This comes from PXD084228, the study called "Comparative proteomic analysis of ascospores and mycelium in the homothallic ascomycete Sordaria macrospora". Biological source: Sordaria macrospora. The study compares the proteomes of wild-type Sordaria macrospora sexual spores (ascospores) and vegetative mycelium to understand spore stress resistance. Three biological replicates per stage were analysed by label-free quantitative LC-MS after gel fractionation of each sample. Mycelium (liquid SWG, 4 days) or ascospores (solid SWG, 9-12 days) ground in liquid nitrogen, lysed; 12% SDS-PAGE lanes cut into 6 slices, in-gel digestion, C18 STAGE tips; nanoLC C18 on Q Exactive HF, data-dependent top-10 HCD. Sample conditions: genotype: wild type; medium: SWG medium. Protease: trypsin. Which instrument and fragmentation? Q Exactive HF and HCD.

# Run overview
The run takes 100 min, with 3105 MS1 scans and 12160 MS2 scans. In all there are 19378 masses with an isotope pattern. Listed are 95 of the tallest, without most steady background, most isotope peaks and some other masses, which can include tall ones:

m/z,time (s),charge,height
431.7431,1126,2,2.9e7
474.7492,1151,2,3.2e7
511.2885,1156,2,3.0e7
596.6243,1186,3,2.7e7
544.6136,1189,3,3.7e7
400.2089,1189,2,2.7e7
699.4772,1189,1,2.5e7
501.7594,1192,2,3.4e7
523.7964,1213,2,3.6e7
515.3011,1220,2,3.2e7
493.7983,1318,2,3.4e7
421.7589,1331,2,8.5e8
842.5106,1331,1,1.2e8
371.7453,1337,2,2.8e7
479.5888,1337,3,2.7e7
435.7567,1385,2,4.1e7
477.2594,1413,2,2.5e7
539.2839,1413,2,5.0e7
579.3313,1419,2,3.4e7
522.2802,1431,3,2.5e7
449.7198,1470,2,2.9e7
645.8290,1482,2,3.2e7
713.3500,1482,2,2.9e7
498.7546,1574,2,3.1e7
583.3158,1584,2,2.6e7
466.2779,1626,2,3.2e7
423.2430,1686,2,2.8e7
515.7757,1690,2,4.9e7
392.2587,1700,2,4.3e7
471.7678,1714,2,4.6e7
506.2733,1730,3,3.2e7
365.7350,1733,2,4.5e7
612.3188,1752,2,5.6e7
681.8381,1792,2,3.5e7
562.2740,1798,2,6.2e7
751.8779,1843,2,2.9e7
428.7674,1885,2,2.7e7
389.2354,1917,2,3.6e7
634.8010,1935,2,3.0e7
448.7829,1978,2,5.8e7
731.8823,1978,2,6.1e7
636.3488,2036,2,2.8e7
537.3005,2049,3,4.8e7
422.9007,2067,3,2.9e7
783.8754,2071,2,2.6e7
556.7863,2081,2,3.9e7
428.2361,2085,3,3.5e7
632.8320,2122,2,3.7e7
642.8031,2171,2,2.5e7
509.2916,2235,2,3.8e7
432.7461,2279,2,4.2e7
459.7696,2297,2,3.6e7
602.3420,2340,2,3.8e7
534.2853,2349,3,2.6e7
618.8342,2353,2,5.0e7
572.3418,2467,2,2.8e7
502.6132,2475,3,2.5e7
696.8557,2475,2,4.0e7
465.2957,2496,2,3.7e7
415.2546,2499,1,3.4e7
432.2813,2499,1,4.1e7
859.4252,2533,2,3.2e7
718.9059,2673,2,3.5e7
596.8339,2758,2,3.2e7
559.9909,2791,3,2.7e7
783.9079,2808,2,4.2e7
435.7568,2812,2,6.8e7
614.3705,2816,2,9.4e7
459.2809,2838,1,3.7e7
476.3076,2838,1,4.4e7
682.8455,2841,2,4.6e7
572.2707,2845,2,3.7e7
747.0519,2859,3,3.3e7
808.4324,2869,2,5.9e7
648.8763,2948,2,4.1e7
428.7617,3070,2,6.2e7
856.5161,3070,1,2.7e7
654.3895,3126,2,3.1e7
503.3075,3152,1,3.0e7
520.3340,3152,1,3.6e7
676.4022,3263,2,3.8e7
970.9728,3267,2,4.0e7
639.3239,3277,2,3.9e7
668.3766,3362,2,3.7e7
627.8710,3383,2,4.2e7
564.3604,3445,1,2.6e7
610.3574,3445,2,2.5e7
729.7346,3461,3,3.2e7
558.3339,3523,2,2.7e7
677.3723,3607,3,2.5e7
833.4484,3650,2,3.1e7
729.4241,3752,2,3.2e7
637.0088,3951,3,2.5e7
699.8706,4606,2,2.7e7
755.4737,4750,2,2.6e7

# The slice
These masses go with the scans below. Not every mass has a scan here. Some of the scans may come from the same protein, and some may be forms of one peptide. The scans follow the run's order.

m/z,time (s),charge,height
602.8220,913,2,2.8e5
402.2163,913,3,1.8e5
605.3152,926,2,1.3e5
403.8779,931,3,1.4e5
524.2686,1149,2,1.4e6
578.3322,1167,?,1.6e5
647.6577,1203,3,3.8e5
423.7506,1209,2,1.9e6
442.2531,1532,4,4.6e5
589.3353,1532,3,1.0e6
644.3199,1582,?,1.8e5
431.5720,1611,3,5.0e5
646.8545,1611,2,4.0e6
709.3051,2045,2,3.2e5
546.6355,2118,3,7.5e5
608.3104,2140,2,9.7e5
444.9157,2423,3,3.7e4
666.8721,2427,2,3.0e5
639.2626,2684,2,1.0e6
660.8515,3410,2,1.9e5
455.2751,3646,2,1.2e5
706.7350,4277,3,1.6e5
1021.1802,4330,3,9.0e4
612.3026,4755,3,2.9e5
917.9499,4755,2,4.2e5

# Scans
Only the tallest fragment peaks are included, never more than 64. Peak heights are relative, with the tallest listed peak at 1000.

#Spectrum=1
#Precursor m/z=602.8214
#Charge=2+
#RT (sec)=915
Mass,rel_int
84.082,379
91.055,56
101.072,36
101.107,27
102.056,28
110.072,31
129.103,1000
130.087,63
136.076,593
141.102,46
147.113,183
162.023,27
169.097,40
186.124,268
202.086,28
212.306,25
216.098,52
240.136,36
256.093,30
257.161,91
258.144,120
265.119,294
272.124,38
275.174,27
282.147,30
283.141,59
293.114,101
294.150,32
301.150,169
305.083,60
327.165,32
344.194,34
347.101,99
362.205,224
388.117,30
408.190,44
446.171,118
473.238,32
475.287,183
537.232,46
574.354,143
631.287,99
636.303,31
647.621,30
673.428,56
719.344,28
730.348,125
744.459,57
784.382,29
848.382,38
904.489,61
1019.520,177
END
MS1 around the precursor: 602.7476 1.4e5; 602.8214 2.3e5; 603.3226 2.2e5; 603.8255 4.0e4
Peak labels:
147.113 y1 +K
275.174 y2 +Q
362.205 y3 +S
475.287 y4 +L
574.354 y5 +V
673.428 y6 +V
744.459 y7 +A
904.489 y8 +C(cam)
1019.520 y9 +D
186.124 b2 +GK
301.150 b3 +D
631.287 b6 +C(cam)AV
730.348 b7 +V
129.103 y1-H2O
130.087 y1-NH3
257.161 y2-H2O
258.144 y2-NH3
344.194 y3-H2O
169.097 b2-NH3
283.141 b3-H2O
347.101 internal-DC(cam)A
446.171 internal-DC(cam)AV
84.082 imm K-NH3
101.072 imm Q
101.107 imm K
Peptide call: GKDC(cam)AVVLSQK
Estimated confidence: very strong
Source protein: Proteasome alpha-type subunits domain-containing protein (SMACR_05500, A0A8S9A1W0)

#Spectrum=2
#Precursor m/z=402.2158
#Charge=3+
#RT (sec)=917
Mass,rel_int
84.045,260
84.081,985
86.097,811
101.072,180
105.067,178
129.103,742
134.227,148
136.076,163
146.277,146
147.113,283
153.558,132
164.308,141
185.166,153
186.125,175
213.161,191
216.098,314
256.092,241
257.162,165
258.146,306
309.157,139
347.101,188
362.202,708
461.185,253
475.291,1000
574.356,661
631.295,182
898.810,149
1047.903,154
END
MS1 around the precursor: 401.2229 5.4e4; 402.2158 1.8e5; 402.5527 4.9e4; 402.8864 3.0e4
Same neutral mass as scan 1, in a different charge state and at about the same time. The peaks in common include that scan's b2, b6, y1, y3, y4 and y5.
Peak labels:
147.113 y1 +K
362.202 y3 +SQ
475.291 y4 +L
574.356 y5 +V
186.125 b2 +GK
461.185 b4 +DC(cam)
631.295 b6 +AV
129.103 y1-H2O
257.162 y2-H2O
258.146 y2-NH3
185.166 internal-VL-CO
213.161 internal-VL
216.098 internal-SQ
84.045 imm Q-NH3
84.081 imm K-NH3
86.097 imm L/I
101.072 imm Q
Peptide call: GKDC(cam)AVVLSQK
Estimated confidence: very strong
Source protein: Proteasome alpha-type subunits domain-containing protein (SMACR_05500, A0A8S9A1W0)

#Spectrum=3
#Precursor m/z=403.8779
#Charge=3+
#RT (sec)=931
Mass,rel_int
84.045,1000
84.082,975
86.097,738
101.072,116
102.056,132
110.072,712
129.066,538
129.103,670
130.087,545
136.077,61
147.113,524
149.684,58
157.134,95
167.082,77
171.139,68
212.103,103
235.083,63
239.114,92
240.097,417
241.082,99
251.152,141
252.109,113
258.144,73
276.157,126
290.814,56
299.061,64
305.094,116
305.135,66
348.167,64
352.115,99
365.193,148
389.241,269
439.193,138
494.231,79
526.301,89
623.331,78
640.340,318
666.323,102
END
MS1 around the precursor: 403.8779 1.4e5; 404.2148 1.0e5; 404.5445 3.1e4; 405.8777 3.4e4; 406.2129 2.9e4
Peak labels:
147.113 y1 +K
276.157 y2 +E
389.241 y3 +L
526.301 y4 +H
640.340 y5 +N
129.103 y1-H2O
130.087 y1-NH3
258.144 y2-H2O
239.114 b2-H2O
240.097 b2-NH3
439.193 b4-H2O
666.323 b6-H2O
101.072 a1
251.152 internal-HL
252.109 internal-NH
365.193 internal-LNH
84.045 imm E-H2O
84.082 imm K-NH3
86.097 imm L/I
102.056 imm E
110.072 imm H
Peptide call: QQEALNHLEK
Estimated confidence: very strong
Source protein: Proteasome alpha-type subunits domain-containing protein (SMACR_05500, A0A8S9A1W0)

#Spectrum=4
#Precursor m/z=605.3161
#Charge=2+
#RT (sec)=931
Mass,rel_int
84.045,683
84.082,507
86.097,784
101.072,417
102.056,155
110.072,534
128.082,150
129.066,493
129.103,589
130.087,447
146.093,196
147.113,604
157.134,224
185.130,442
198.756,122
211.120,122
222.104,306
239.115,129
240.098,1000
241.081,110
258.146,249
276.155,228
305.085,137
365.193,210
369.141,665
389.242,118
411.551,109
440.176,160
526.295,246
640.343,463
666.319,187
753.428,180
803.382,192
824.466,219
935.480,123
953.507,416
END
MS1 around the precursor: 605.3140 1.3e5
The same neutral mass as scan 3, in a different charge state and at about the same time. The peaks in common include scan 3's y1, y2, y3, y4 and y5.
Peak labels:
147.113 y1 +K
276.155 y2 +E
389.242 y3 +L
526.295 y4 +H
640.343 y5 +N
753.428 y6 +L
824.466 y7 +A
953.507 y8 +E
129.103 y1-H2O
130.087 y1-NH3
258.146 y2-H2O
239.115 b2-H2O
240.098 b2-NH3
369.141 b3-NH3
440.176 b4-NH3
666.319 b6-H2O
803.382 b7-H2O
101.072 a1
157.134 internal-AL-CO
185.130 internal-AL
365.193 internal-LNH
84.045 imm E-H2O
84.082 imm K-NH3
86.097 imm L/I
102.056 imm E
110.072 imm H
Peptide call: QQEALNHLEK
Estimated confidence: very strong
Source protein: Proteasome alpha-type subunits domain-containing protein (SMACR_05500, A0A8S9A1W0)

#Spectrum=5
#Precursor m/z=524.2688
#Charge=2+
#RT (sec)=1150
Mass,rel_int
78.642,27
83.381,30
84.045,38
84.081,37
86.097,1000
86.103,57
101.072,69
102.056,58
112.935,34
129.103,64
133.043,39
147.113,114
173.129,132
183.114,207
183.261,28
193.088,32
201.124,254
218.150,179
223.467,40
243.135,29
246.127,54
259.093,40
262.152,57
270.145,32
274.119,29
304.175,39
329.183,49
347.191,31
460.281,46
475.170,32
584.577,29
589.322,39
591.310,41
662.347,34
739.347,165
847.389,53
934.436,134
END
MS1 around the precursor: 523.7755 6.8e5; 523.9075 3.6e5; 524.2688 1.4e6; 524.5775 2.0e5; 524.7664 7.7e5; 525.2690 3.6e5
Peak labels:
147.113 y1 +K
218.150 y2 +A
347.191 y3 +E
460.281 y4 +L
589.322 y5 +E
847.389 y7 +EE
934.436 y8 +S
201.124 b2 +LS
129.103 y1-H2O
329.183 y3-H2O
183.114 b2-H2O
173.129 a2
243.135 internal-EL
259.093 internal-EE
475.170 internal-SEEE
84.045 imm E-H2O
84.081 imm K-NH3
86.097 imm L/I
102.056 imm E
Peptide call: LSEEELEAK
Estimated confidence: strong
Source protein: Glutathione S-transferase (SMACR_04477, A0A8S9A1Q6)

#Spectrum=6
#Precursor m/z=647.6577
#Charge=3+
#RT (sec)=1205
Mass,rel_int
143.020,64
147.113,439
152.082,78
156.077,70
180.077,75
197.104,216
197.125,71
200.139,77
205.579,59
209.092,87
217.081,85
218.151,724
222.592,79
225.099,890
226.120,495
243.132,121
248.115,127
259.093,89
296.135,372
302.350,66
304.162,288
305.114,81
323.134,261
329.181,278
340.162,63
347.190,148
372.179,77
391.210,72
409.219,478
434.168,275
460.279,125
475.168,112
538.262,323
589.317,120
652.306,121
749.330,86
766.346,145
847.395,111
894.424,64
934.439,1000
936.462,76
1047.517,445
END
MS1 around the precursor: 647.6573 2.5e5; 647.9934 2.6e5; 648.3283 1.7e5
Relative to scan 5, the neutral mass is about 893.43 Da heavier. Recurring here: scan 5's y1, y2, y3, y4, y5, y7 and y8.
Peak labels:
147.113 y1 +K
218.151 y2 +A
347.190 y3 +E
460.279 y4 +L
589.317 y5 +E
847.395 y7 +EE
934.439 y8 +S
1047.517 y9 +L
225.099 b2 +HS
296.135 b3 +A
409.219 b4 +L
538.262 b5 +E
652.306 b6 +N
766.346 b7 +N
200.139 y2-H2O
329.181 y3-H2O
391.210 b4-H2O
749.330 b7-NH3
197.104 a2
217.081 internal-SE
243.132 internal-LE
259.093 internal-EE
372.179 internal-EEL
475.168 internal-SEEE
Peptide call: HSALENNKLSEEELEAK
Estimated confidence: very strong
Source protein: Glutathione S-transferase (SMACR_04477, A0A8S9A1Q6)

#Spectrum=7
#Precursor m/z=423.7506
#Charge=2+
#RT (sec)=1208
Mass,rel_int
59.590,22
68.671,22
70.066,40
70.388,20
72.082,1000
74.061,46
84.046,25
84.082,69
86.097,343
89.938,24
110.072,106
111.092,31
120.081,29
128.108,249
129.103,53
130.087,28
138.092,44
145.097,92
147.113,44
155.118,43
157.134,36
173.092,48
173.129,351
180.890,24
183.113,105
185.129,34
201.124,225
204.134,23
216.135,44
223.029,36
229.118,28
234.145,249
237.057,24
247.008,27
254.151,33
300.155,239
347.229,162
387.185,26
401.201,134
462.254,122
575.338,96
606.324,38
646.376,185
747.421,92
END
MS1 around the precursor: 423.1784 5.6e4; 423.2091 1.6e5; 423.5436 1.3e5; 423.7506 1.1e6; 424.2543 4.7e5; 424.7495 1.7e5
Peak labels:
147.113 y1 +K
234.145 y2 +S
347.229 y3 +I
462.254 y4 +D
575.338 y5 +I
646.376 y6 +A
747.421 y7 +T
201.124 b2 +VT
129.103 y1-H2O
130.087 y1-NH3
216.135 y2-H2O
183.113 b2-H2O
254.151 b3-H2O
173.129 a2
145.097 internal-TA-CO
157.134 internal-AI-CO
173.092 internal-TA
185.129 internal-AI
229.118 internal-ID
300.155 internal-AID
401.201 internal-TAID
72.082 imm V
74.061 imm T
84.082 imm K-NH3
86.097 imm L/I
Peptide call: VTAIDISK
Estimated confidence: very strong
Source protein: Glutathione S-transferase (SMACR_04477, A0A8S9A1Q6)

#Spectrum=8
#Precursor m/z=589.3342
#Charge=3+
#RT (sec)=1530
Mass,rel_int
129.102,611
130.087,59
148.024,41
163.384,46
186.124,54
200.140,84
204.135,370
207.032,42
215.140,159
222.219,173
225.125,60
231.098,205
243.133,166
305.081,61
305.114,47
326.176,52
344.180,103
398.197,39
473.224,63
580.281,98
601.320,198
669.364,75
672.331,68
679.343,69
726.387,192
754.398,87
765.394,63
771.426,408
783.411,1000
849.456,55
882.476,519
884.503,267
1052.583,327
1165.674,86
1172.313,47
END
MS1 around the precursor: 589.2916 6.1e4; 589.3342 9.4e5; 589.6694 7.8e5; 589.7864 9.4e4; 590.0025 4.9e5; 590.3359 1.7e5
Peak labels:
204.135 y2 +GK
669.364 y6
726.387 y7 +G
783.411 y8 +G
882.476 y9 +V
1052.583 y11 +GI
1165.674 y12 +I
601.320 b5
771.426 b7 +IG
884.503 b8 +I
129.102 y1-H2O
130.087 y1-NH3
186.124 y2-H2O
398.197 y4-H2O
765.394 y8-H2O
754.398 b7-NH3
215.140 internal-EI-CO
225.125 internal-EI-H2O
231.098 internal-TE
243.133 internal-EI
344.180 internal-TEI
473.224 internal-TEIE
Peptide call: KTEIEIGIVGGPRPDGK
Estimated confidence: very strong
Source protein: Proteasome alpha-type subunits domain-containing protein (SMACR_05500, A0A8S9A1W0)

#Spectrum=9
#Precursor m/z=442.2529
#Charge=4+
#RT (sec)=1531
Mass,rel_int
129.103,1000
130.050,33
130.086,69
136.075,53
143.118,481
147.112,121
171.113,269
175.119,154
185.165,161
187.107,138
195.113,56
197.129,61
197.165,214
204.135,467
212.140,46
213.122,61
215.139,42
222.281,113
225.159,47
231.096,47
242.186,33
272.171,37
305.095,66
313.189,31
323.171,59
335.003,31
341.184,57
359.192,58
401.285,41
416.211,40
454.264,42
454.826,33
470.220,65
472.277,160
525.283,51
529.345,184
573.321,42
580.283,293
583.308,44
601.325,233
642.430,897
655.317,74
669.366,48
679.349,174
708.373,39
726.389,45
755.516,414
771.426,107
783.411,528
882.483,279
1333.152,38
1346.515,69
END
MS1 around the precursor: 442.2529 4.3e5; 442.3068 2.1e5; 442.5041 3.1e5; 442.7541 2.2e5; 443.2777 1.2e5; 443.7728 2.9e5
The same neutral mass as scan 8, at another charge and at about the same time. Shared peaks include scan 8's b5, b7, y2, y6, y7, y8 and y9.
Peak labels:
147.112 y1 +K
204.135 y2 +G
416.211 y4 +PD
669.366 y6 +PR
726.389 y7 +G
783.411 y8 +G
882.483 y9 +V
359.192 b3 +KTE
472.277 b4 +I
601.325 b5 +E
771.426 b7 +IG
129.103 y1-H2O
130.086 y1-NH3
187.107 y2-NH3
708.373 y7-H2O
212.140 b2-H2O
213.122 b2-NH3
341.184 b3-H2O
454.264 b4-H2O
583.308 b5-H2O
573.321 a5
Peptide call: KTEIEIGIVGGPRPDGK
Estimated confidence: very strong
Source protein: Proteasome alpha-type subunits domain-containing protein (SMACR_05500, A0A8S9A1W0)

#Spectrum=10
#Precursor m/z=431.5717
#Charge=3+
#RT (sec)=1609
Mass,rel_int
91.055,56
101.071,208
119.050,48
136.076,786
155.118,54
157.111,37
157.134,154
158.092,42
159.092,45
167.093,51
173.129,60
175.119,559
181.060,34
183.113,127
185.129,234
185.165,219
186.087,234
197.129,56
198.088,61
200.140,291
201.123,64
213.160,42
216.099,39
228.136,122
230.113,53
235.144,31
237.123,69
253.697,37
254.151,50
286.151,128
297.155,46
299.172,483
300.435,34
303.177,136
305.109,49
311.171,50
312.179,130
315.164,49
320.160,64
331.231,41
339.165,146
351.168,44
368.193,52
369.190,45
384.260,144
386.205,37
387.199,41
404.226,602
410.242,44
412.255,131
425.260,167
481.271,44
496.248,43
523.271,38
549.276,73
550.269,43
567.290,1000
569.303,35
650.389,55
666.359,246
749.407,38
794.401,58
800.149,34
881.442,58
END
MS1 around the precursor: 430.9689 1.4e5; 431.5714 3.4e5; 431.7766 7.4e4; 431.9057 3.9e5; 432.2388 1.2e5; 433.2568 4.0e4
Peak labels:
175.119 y1 +R
303.177 y2 +Q
404.226 y3 +T
567.290 y4 +Y
666.359 y5 +V
881.442 y7 +SQ
185.129 b2 +IA
299.172 b3 +N
412.255 b4 +I
158.092 y1-NH3
286.151 y2-NH3
387.199 y3-NH3
549.276 y4-H2O
157.134 a2
384.260 a4
173.129 internal-IS-CO
183.113 internal-IS-H2O
186.087 internal-AN
198.088 internal-SQ-H2O
200.140 internal-NI-CO
201.123 internal-IS
216.099 internal-SQ
228.136 internal-NI
230.113 internal-TQ
297.155 internal-NIS-H2O
315.164 internal-NIS
386.205 internal-ANIS
101.071 imm Q
136.076 imm Y
Peptide call: IANISQVYTQR
Estimated confidence: very strong
Source protein: Proteasome alpha-type subunits domain-containing protein (SMACR_05500, A0A8S9A1W0)

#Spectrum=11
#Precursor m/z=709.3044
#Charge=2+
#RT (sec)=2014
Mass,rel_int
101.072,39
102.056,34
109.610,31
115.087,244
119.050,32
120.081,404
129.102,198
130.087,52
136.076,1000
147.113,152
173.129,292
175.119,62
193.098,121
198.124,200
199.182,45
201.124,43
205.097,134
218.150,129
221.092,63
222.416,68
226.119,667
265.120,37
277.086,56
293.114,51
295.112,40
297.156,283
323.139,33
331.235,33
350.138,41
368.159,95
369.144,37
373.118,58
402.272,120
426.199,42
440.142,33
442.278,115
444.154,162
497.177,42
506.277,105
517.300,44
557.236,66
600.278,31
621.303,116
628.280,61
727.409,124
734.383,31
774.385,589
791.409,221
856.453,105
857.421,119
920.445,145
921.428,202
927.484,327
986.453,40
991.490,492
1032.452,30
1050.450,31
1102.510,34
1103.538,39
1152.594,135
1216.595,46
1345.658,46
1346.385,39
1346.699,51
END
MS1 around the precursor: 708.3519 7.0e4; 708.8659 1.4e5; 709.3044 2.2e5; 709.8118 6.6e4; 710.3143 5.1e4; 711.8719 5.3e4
Peak labels:
147.113 y1 +K
218.150 y2 +A
331.235 y3 +L
402.272 y4 +A
517.300 y5 +D
774.385 y7 +PC(cam)
921.428 y8 +M(ox)
1050.450 y9 +E
205.097 b2 +FG
368.159 b3 +Y
129.102 y1-H2O
130.087 y1-NH3
201.124 y2-NH3
857.421 y8-CH4SO
1032.452 y9-H2O
350.138 internal-GYE
373.118 internal-PC(cam)D
444.154 internal-PC(cam)DA
628.280 internal-PC(cam)DALA
102.056 imm E
120.081 imm F
136.076 imm Y
Peptide call: FGYEM(ox)PC(cam)DALAK
Estimated confidence: strong
Source protein: Proteasome alpha-type subunits domain-containing protein (SMACR_05500, A0A8S9A1W0)

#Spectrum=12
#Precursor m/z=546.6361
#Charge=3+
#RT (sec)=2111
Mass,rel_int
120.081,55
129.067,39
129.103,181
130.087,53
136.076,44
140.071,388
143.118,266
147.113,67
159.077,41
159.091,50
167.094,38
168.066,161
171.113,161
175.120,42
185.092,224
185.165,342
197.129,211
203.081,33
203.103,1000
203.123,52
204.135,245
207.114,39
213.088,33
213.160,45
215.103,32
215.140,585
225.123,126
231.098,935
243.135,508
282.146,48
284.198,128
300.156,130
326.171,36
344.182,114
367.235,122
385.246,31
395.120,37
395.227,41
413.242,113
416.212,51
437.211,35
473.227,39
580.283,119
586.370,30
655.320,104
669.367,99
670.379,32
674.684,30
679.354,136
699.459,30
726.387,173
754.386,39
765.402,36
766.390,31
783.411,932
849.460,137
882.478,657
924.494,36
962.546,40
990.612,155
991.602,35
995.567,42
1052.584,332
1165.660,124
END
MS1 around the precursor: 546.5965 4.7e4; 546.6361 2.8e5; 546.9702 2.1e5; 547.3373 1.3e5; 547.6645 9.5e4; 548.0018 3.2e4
Relative to scan 8, this peptide measures about 128.09 Da lighter. The peaks in common include scan 8's y2, y6, y7, y8, y9, y11 and y12. Shifted by that mass: that scan's b5 to 473.227 (b4 here).
Peak labels:
147.113 y1 +K
204.135 y2 +G
416.212 y4 +PD
669.367 y6 +PR
726.387 y7 +G
783.411 y8 +G
882.478 y9 +V
995.567 y10 +I
1052.584 y11 +G
1165.660 y12 +I
231.098 b2 +TE
344.182 b3 +I
473.227 b4 +E
129.103 y1-H2O
130.087 y1-NH3
765.402 y8-H2O
766.390 y8-NH3
213.088 b2-H2O
326.171 b3-H2O
203.103 a2
143.118 internal-IG-CO
171.113 internal-IG
185.165 internal-IV-CO
213.160 internal-IV
215.140 internal-EI-CO
225.123 internal-EI-H2O
243.135 internal-EI
282.146 internal-EIG-H2O
284.198 internal-IGI
300.156 internal-EIG
413.242 internal-IEIG
Peptide call: TEIEIGIVGGPRPDGK
Estimated confidence: very strong
Source protein: Proteasome alpha-type subunits domain-containing protein (SMACR_05500, A0A8S9A1W0)

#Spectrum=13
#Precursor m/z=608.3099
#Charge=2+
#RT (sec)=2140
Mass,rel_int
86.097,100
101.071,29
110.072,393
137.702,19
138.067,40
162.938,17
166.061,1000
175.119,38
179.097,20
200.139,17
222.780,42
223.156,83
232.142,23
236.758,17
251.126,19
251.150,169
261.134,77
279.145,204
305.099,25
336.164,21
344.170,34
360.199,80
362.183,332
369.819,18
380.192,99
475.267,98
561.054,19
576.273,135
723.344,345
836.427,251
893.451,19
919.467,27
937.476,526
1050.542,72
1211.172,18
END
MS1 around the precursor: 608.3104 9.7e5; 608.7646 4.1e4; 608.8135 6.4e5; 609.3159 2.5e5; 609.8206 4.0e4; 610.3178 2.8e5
Peak labels:
175.119 y1 +R
232.142 y2 +G
360.199 y3 +Q
576.273 y5 +SE
723.344 y6 +F
836.427 y7 +I
937.476 y8 +T
166.061 b1 +(fo)-H
279.145 b2 +I
380.192 b3 +T
919.467 y8-H2O
261.134 b2-H2O
362.183 b3-H2O
475.267 b4-H2O
138.067 a1
251.150 a2
86.097 imm L/I
101.071 imm Q
110.072 imm H
Peptide call: (fo)-HITIFSEQGR
Estimated confidence: strong
Source protein: Proteasome alpha-type subunits domain-containing protein (SMACR_05500, A0A8S9A1W0)

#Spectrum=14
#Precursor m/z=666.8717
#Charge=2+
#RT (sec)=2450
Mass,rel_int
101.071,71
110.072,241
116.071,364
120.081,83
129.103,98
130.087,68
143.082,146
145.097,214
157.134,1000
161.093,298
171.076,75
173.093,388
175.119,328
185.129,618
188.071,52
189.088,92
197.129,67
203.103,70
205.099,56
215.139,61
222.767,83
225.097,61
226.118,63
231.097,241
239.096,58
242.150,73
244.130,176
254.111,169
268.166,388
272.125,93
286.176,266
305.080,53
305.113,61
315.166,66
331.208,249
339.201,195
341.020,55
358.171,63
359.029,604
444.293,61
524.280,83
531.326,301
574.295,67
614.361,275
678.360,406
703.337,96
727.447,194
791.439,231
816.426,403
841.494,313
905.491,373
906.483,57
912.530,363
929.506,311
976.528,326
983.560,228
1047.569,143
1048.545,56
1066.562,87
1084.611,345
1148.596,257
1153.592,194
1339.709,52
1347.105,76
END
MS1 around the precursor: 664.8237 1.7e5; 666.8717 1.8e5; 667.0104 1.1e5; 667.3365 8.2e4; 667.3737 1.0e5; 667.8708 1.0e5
Peak labels:
175.119 y1 +R
331.208 y3 +GV
444.293 y4 +L
531.326 y5 +S
678.360 y6 +M(ox)
791.439 y7 +I
905.491 y8 +N
976.528 y9 +A
1047.569 y10 +A
524.280 y10++
1148.596 y11 +T
185.129 b2 +AI
286.176 b3 +T
614.361 y6-CH4SO
727.447 y7-CH4SO
841.494 y8-CH4SO
912.530 y9-CH4SO
983.560 y10-CH4SO
1084.611 y11-CH4SO
268.166 b3-H2O
339.201 b4-H2O
157.134 a2
143.082 internal-AA
145.097 internal-TA-CO
173.093 internal-TA
197.129 internal-IT-H2O
215.139 internal-IT
226.118 internal-TAA-H2O
244.130 internal-TAA
358.171 internal-TAAN
Peptide call: AITAANIM(ox)SLGVR
Estimated confidence: very strong
Source protein: Proteasome alpha-type subunits domain-containing protein (SMACR_05500, A0A8S9A1W0)

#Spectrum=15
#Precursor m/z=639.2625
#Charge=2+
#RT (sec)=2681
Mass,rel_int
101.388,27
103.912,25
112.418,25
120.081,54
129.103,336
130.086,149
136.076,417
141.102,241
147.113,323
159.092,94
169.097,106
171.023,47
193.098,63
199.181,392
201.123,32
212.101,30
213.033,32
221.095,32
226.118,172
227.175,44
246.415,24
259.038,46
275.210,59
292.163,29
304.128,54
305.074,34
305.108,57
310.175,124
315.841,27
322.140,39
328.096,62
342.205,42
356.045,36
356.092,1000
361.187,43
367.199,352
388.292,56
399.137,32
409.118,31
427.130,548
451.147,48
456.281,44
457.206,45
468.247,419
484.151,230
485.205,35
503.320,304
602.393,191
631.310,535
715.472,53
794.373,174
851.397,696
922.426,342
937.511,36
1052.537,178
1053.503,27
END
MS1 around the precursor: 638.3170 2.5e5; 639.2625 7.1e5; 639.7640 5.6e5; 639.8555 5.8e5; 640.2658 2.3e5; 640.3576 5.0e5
Peak labels:
147.113 y1 +K
310.175 y2 +Y
367.199 y3 +G
468.247 y4 +T
631.310 y5 +Y
794.373 y6 +Y
851.397 y7 +G
922.426 y8 +A
259.038 b2 +C(pyrocam)D
356.092 b3 +P
427.130 b4 +A
484.151 b5 +G
129.103 y1-H2O
130.086 y1-NH3
409.118 b4-H2O
328.096 a3
399.137 a4
141.102 internal-PA-CO
169.097 internal-PA
193.098 internal-GY-CO
221.095 internal-GY
226.118 internal-PAG
304.128 internal-YTG-H2O
322.140 internal-YTG
485.205 internal-GYYT
136.076 imm Y
Peptide call: C(pyrocam)DPAGYYTGYK
Estimated confidence: moderate
Source protein: Proteasome alpha-type subunits domain-containing protein (SMACR_05500, A0A8S9A1W0), if the peptide is right

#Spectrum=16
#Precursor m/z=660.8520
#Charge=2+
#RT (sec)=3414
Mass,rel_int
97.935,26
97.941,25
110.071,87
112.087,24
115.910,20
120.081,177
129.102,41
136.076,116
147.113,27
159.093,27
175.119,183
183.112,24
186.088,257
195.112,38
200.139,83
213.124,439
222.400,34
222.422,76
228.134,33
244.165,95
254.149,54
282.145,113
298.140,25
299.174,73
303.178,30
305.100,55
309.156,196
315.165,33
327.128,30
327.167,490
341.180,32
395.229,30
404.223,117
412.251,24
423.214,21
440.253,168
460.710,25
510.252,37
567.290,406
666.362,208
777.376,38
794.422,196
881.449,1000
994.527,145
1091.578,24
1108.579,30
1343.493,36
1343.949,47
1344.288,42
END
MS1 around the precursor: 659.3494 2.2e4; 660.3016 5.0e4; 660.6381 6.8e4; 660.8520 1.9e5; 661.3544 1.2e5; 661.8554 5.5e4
Relative to scan 10, the neutral mass is about 28.00 Da heavier. Recurring here: scan 10's y1, y2, y3, y4, y5 and y7. Shifted by that mass: scan 10's b2 to 213.124, b3 to 327.167, b4 to 440.253.
Peak labels:
175.119 y1 +R
303.178 y2 +Q
404.223 y3 +T
567.290 y4 +Y
666.362 y5 +V
794.422 y6 +Q
881.449 y7 +S
994.527 y8 +I
1108.579 y9 +N
213.124 b2 +(fo)-IA
327.167 b3 +N
440.253 b4 +I
195.112 b2-H2O
309.156 b3-H2O
510.252 b5-NH3
299.174 a3
186.088 internal-AN
200.139 internal-NI-CO
228.134 internal-NI
315.165 internal-NIS
112.087 imm R-NH3
136.076 imm Y
Peptide call: (fo)-IANISQVYTQR
Estimated confidence: strong
Source protein: Proteasome alpha-type subunits domain-containing protein (SMACR_05500, A0A8S9A1W0)

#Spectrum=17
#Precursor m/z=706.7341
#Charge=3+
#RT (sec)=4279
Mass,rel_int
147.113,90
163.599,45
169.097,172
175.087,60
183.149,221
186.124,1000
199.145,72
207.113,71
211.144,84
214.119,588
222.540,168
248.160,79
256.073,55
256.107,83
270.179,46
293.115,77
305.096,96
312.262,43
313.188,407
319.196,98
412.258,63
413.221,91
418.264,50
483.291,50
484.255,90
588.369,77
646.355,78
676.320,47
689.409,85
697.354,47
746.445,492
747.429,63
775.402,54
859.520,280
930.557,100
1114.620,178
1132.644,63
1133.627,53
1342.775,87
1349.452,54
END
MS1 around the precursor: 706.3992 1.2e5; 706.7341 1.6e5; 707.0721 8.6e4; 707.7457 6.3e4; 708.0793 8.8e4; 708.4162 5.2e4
Peak labels: -
Peptide call: none found

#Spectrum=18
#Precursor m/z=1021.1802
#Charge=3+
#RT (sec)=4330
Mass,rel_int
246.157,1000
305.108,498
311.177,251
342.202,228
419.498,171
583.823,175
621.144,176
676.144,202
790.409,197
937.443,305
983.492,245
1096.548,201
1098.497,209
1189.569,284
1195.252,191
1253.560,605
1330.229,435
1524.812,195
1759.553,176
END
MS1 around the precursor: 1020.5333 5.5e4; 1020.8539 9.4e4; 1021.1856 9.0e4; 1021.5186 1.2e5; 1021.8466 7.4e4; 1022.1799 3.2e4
Peak labels:
246.157 y2 +AR
790.409 y8
937.443 y9 +M(ox)
1253.560 y12 +GC(cam)V
342.202 b3 +LID
1524.812 b14
1189.569 y12-CH4SO
Peptide call: LIDPSSVSHIFQISPSVGC(cam)VM(ox)TGSIADAR as its M+1 isotope
Estimated confidence: weak
Source protein: Proteasome alpha-type subunits domain-containing protein (SMACR_05500, A0A8S9A1W0), if the peptide is right

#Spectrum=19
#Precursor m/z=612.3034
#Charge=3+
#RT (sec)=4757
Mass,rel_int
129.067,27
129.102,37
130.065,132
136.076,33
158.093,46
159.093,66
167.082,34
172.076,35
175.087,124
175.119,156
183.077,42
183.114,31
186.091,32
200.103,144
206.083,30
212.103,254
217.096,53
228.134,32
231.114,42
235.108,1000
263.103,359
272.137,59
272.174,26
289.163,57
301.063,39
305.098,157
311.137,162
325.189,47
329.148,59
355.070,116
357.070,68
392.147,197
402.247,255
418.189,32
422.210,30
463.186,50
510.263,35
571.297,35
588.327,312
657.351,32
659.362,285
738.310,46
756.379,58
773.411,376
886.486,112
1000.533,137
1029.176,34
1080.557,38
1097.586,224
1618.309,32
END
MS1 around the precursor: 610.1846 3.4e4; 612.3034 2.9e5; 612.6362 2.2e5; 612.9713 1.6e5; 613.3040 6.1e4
Peak labels:
175.119 y1 +R
289.163 y2 +N
402.247 y3 +L
588.327 y4 +W
659.362 y5 +A
773.411 y6 +N
886.486 y7 +L
1000.533 y8 +N
1097.586 y9 +P
263.103 b2 +DF
392.147 b3 +E
463.186 b4 +A
738.310 b6 +QF
158.093 y1-NH3
272.137 y2-NH3
571.297 y4-NH3
756.379 y6-NH3
1080.557 y9-NH3
235.108 a2
200.103 internal-AQ
212.103 internal-PN
228.134 internal-NL
311.137 internal-EAQ-H2O
325.189 internal-PNL
329.148 internal-EAQ
159.093 imm W
Peptide call: DFEAQFPNLNAWLNR
Estimated confidence: very strong
Source protein: Glutathione S-transferase (SMACR_04477, A0A8S9A1Q6)

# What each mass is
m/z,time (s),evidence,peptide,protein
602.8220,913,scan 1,GKDC(cam)AVVLSQK,Proteasome alpha-type subunits domain-containing protein (A0A8S9A1W0)
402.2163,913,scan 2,GKDC(cam)AVVLSQK,Proteasome alpha-type subunits domain-containing protein (A0A8S9A1W0)
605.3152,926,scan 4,QQEALNHLEK,Proteasome alpha-type subunits domain-containing protein (A0A8S9A1W0)
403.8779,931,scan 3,QQEALNHLEK,Proteasome alpha-type subunits domain-containing protein (A0A8S9A1W0)
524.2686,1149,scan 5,LSEEELEAK,Glutathione S-transferase (A0A8S9A1Q6)
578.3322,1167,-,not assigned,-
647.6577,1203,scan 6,HSALENNKLSEEELEAK,Glutathione S-transferase (A0A8S9A1Q6)
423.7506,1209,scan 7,VTAIDISK,Glutathione S-transferase (A0A8S9A1Q6)
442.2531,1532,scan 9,KTEIEIGIVGGPRPDGK,Proteasome alpha-type subunits domain-containing protein (A0A8S9A1W0)
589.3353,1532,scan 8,KTEIEIGIVGGPRPDGK,Proteasome alpha-type subunits domain-containing protein (A0A8S9A1W0)
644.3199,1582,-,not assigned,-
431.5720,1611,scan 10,IANISQVYTQR,Proteasome alpha-type subunits domain-containing protein (A0A8S9A1W0)
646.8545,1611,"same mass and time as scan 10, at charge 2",IANISQVYTQR,Proteasome alpha-type subunits domain-containing protein (A0A8S9A1W0)
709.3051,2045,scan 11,FGYEM(ox)PC(cam)DALAK,Proteasome alpha-type subunits domain-containing protein (A0A8S9A1W0)
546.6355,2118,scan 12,TEIEIGIVGGPRPDGK,Proteasome alpha-type subunits domain-containing protein (A0A8S9A1W0)
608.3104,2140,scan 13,(fo)-HITIFSEQGR,Proteasome alpha-type subunits domain-containing protein (A0A8S9A1W0)
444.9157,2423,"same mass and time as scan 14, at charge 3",AITAANIM(ox)SLGVR,Proteasome alpha-type subunits domain-containing protein (A0A8S9A1W0)
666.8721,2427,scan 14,AITAANIM(ox)SLGVR,Proteasome alpha-type subunits domain-containing protein (A0A8S9A1W0)
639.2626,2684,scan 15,C(pyrocam)DPAGYYTGYK (uncertain),"Proteasome alpha-type subunits domain-containing protein (A0A8S9A1W0), if the peptide is right"
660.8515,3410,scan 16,(fo)-IANISQVYTQR,Proteasome alpha-type subunits domain-containing protein (A0A8S9A1W0)
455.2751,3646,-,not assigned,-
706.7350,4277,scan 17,not assigned,-
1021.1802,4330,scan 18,LIDPSSVSHIFQISPSVGC(cam)VM(ox)TGSIADAR as its M+1 isotope (uncertain),"Proteasome alpha-type subunits domain-containing protein (A0A8S9A1W0), if the peptide is right"
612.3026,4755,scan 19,DFEAQFPNLNAWLNR,Glutathione S-transferase (A0A8S9A1Q6)
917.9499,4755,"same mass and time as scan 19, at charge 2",DFEAQFPNLNAWLNR,Glutathione S-transferase (A0A8S9A1Q6)

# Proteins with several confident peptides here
- Scans 1, 2, 3, 4, 8, 9, 10, 11, 12, 13, 14 and 16: 8 peptides of Proteasome alpha-type subunits domain-containing protein (SMACR_05500, A0A8S9A1W0). These scans cover residues 10-19, 29-52, 103-114, 116-126, 170-179 and 212-228 of its 254 residues. Scans 15 and 18 may belong here too.
- Scans 5, 6, 7 and 19: 4 peptides of Glutathione S-transferase (SMACR_04477, A0A8S9A1Q6). These scans cover residues 34-41, 190-204 and 221-237 of its 255 residues.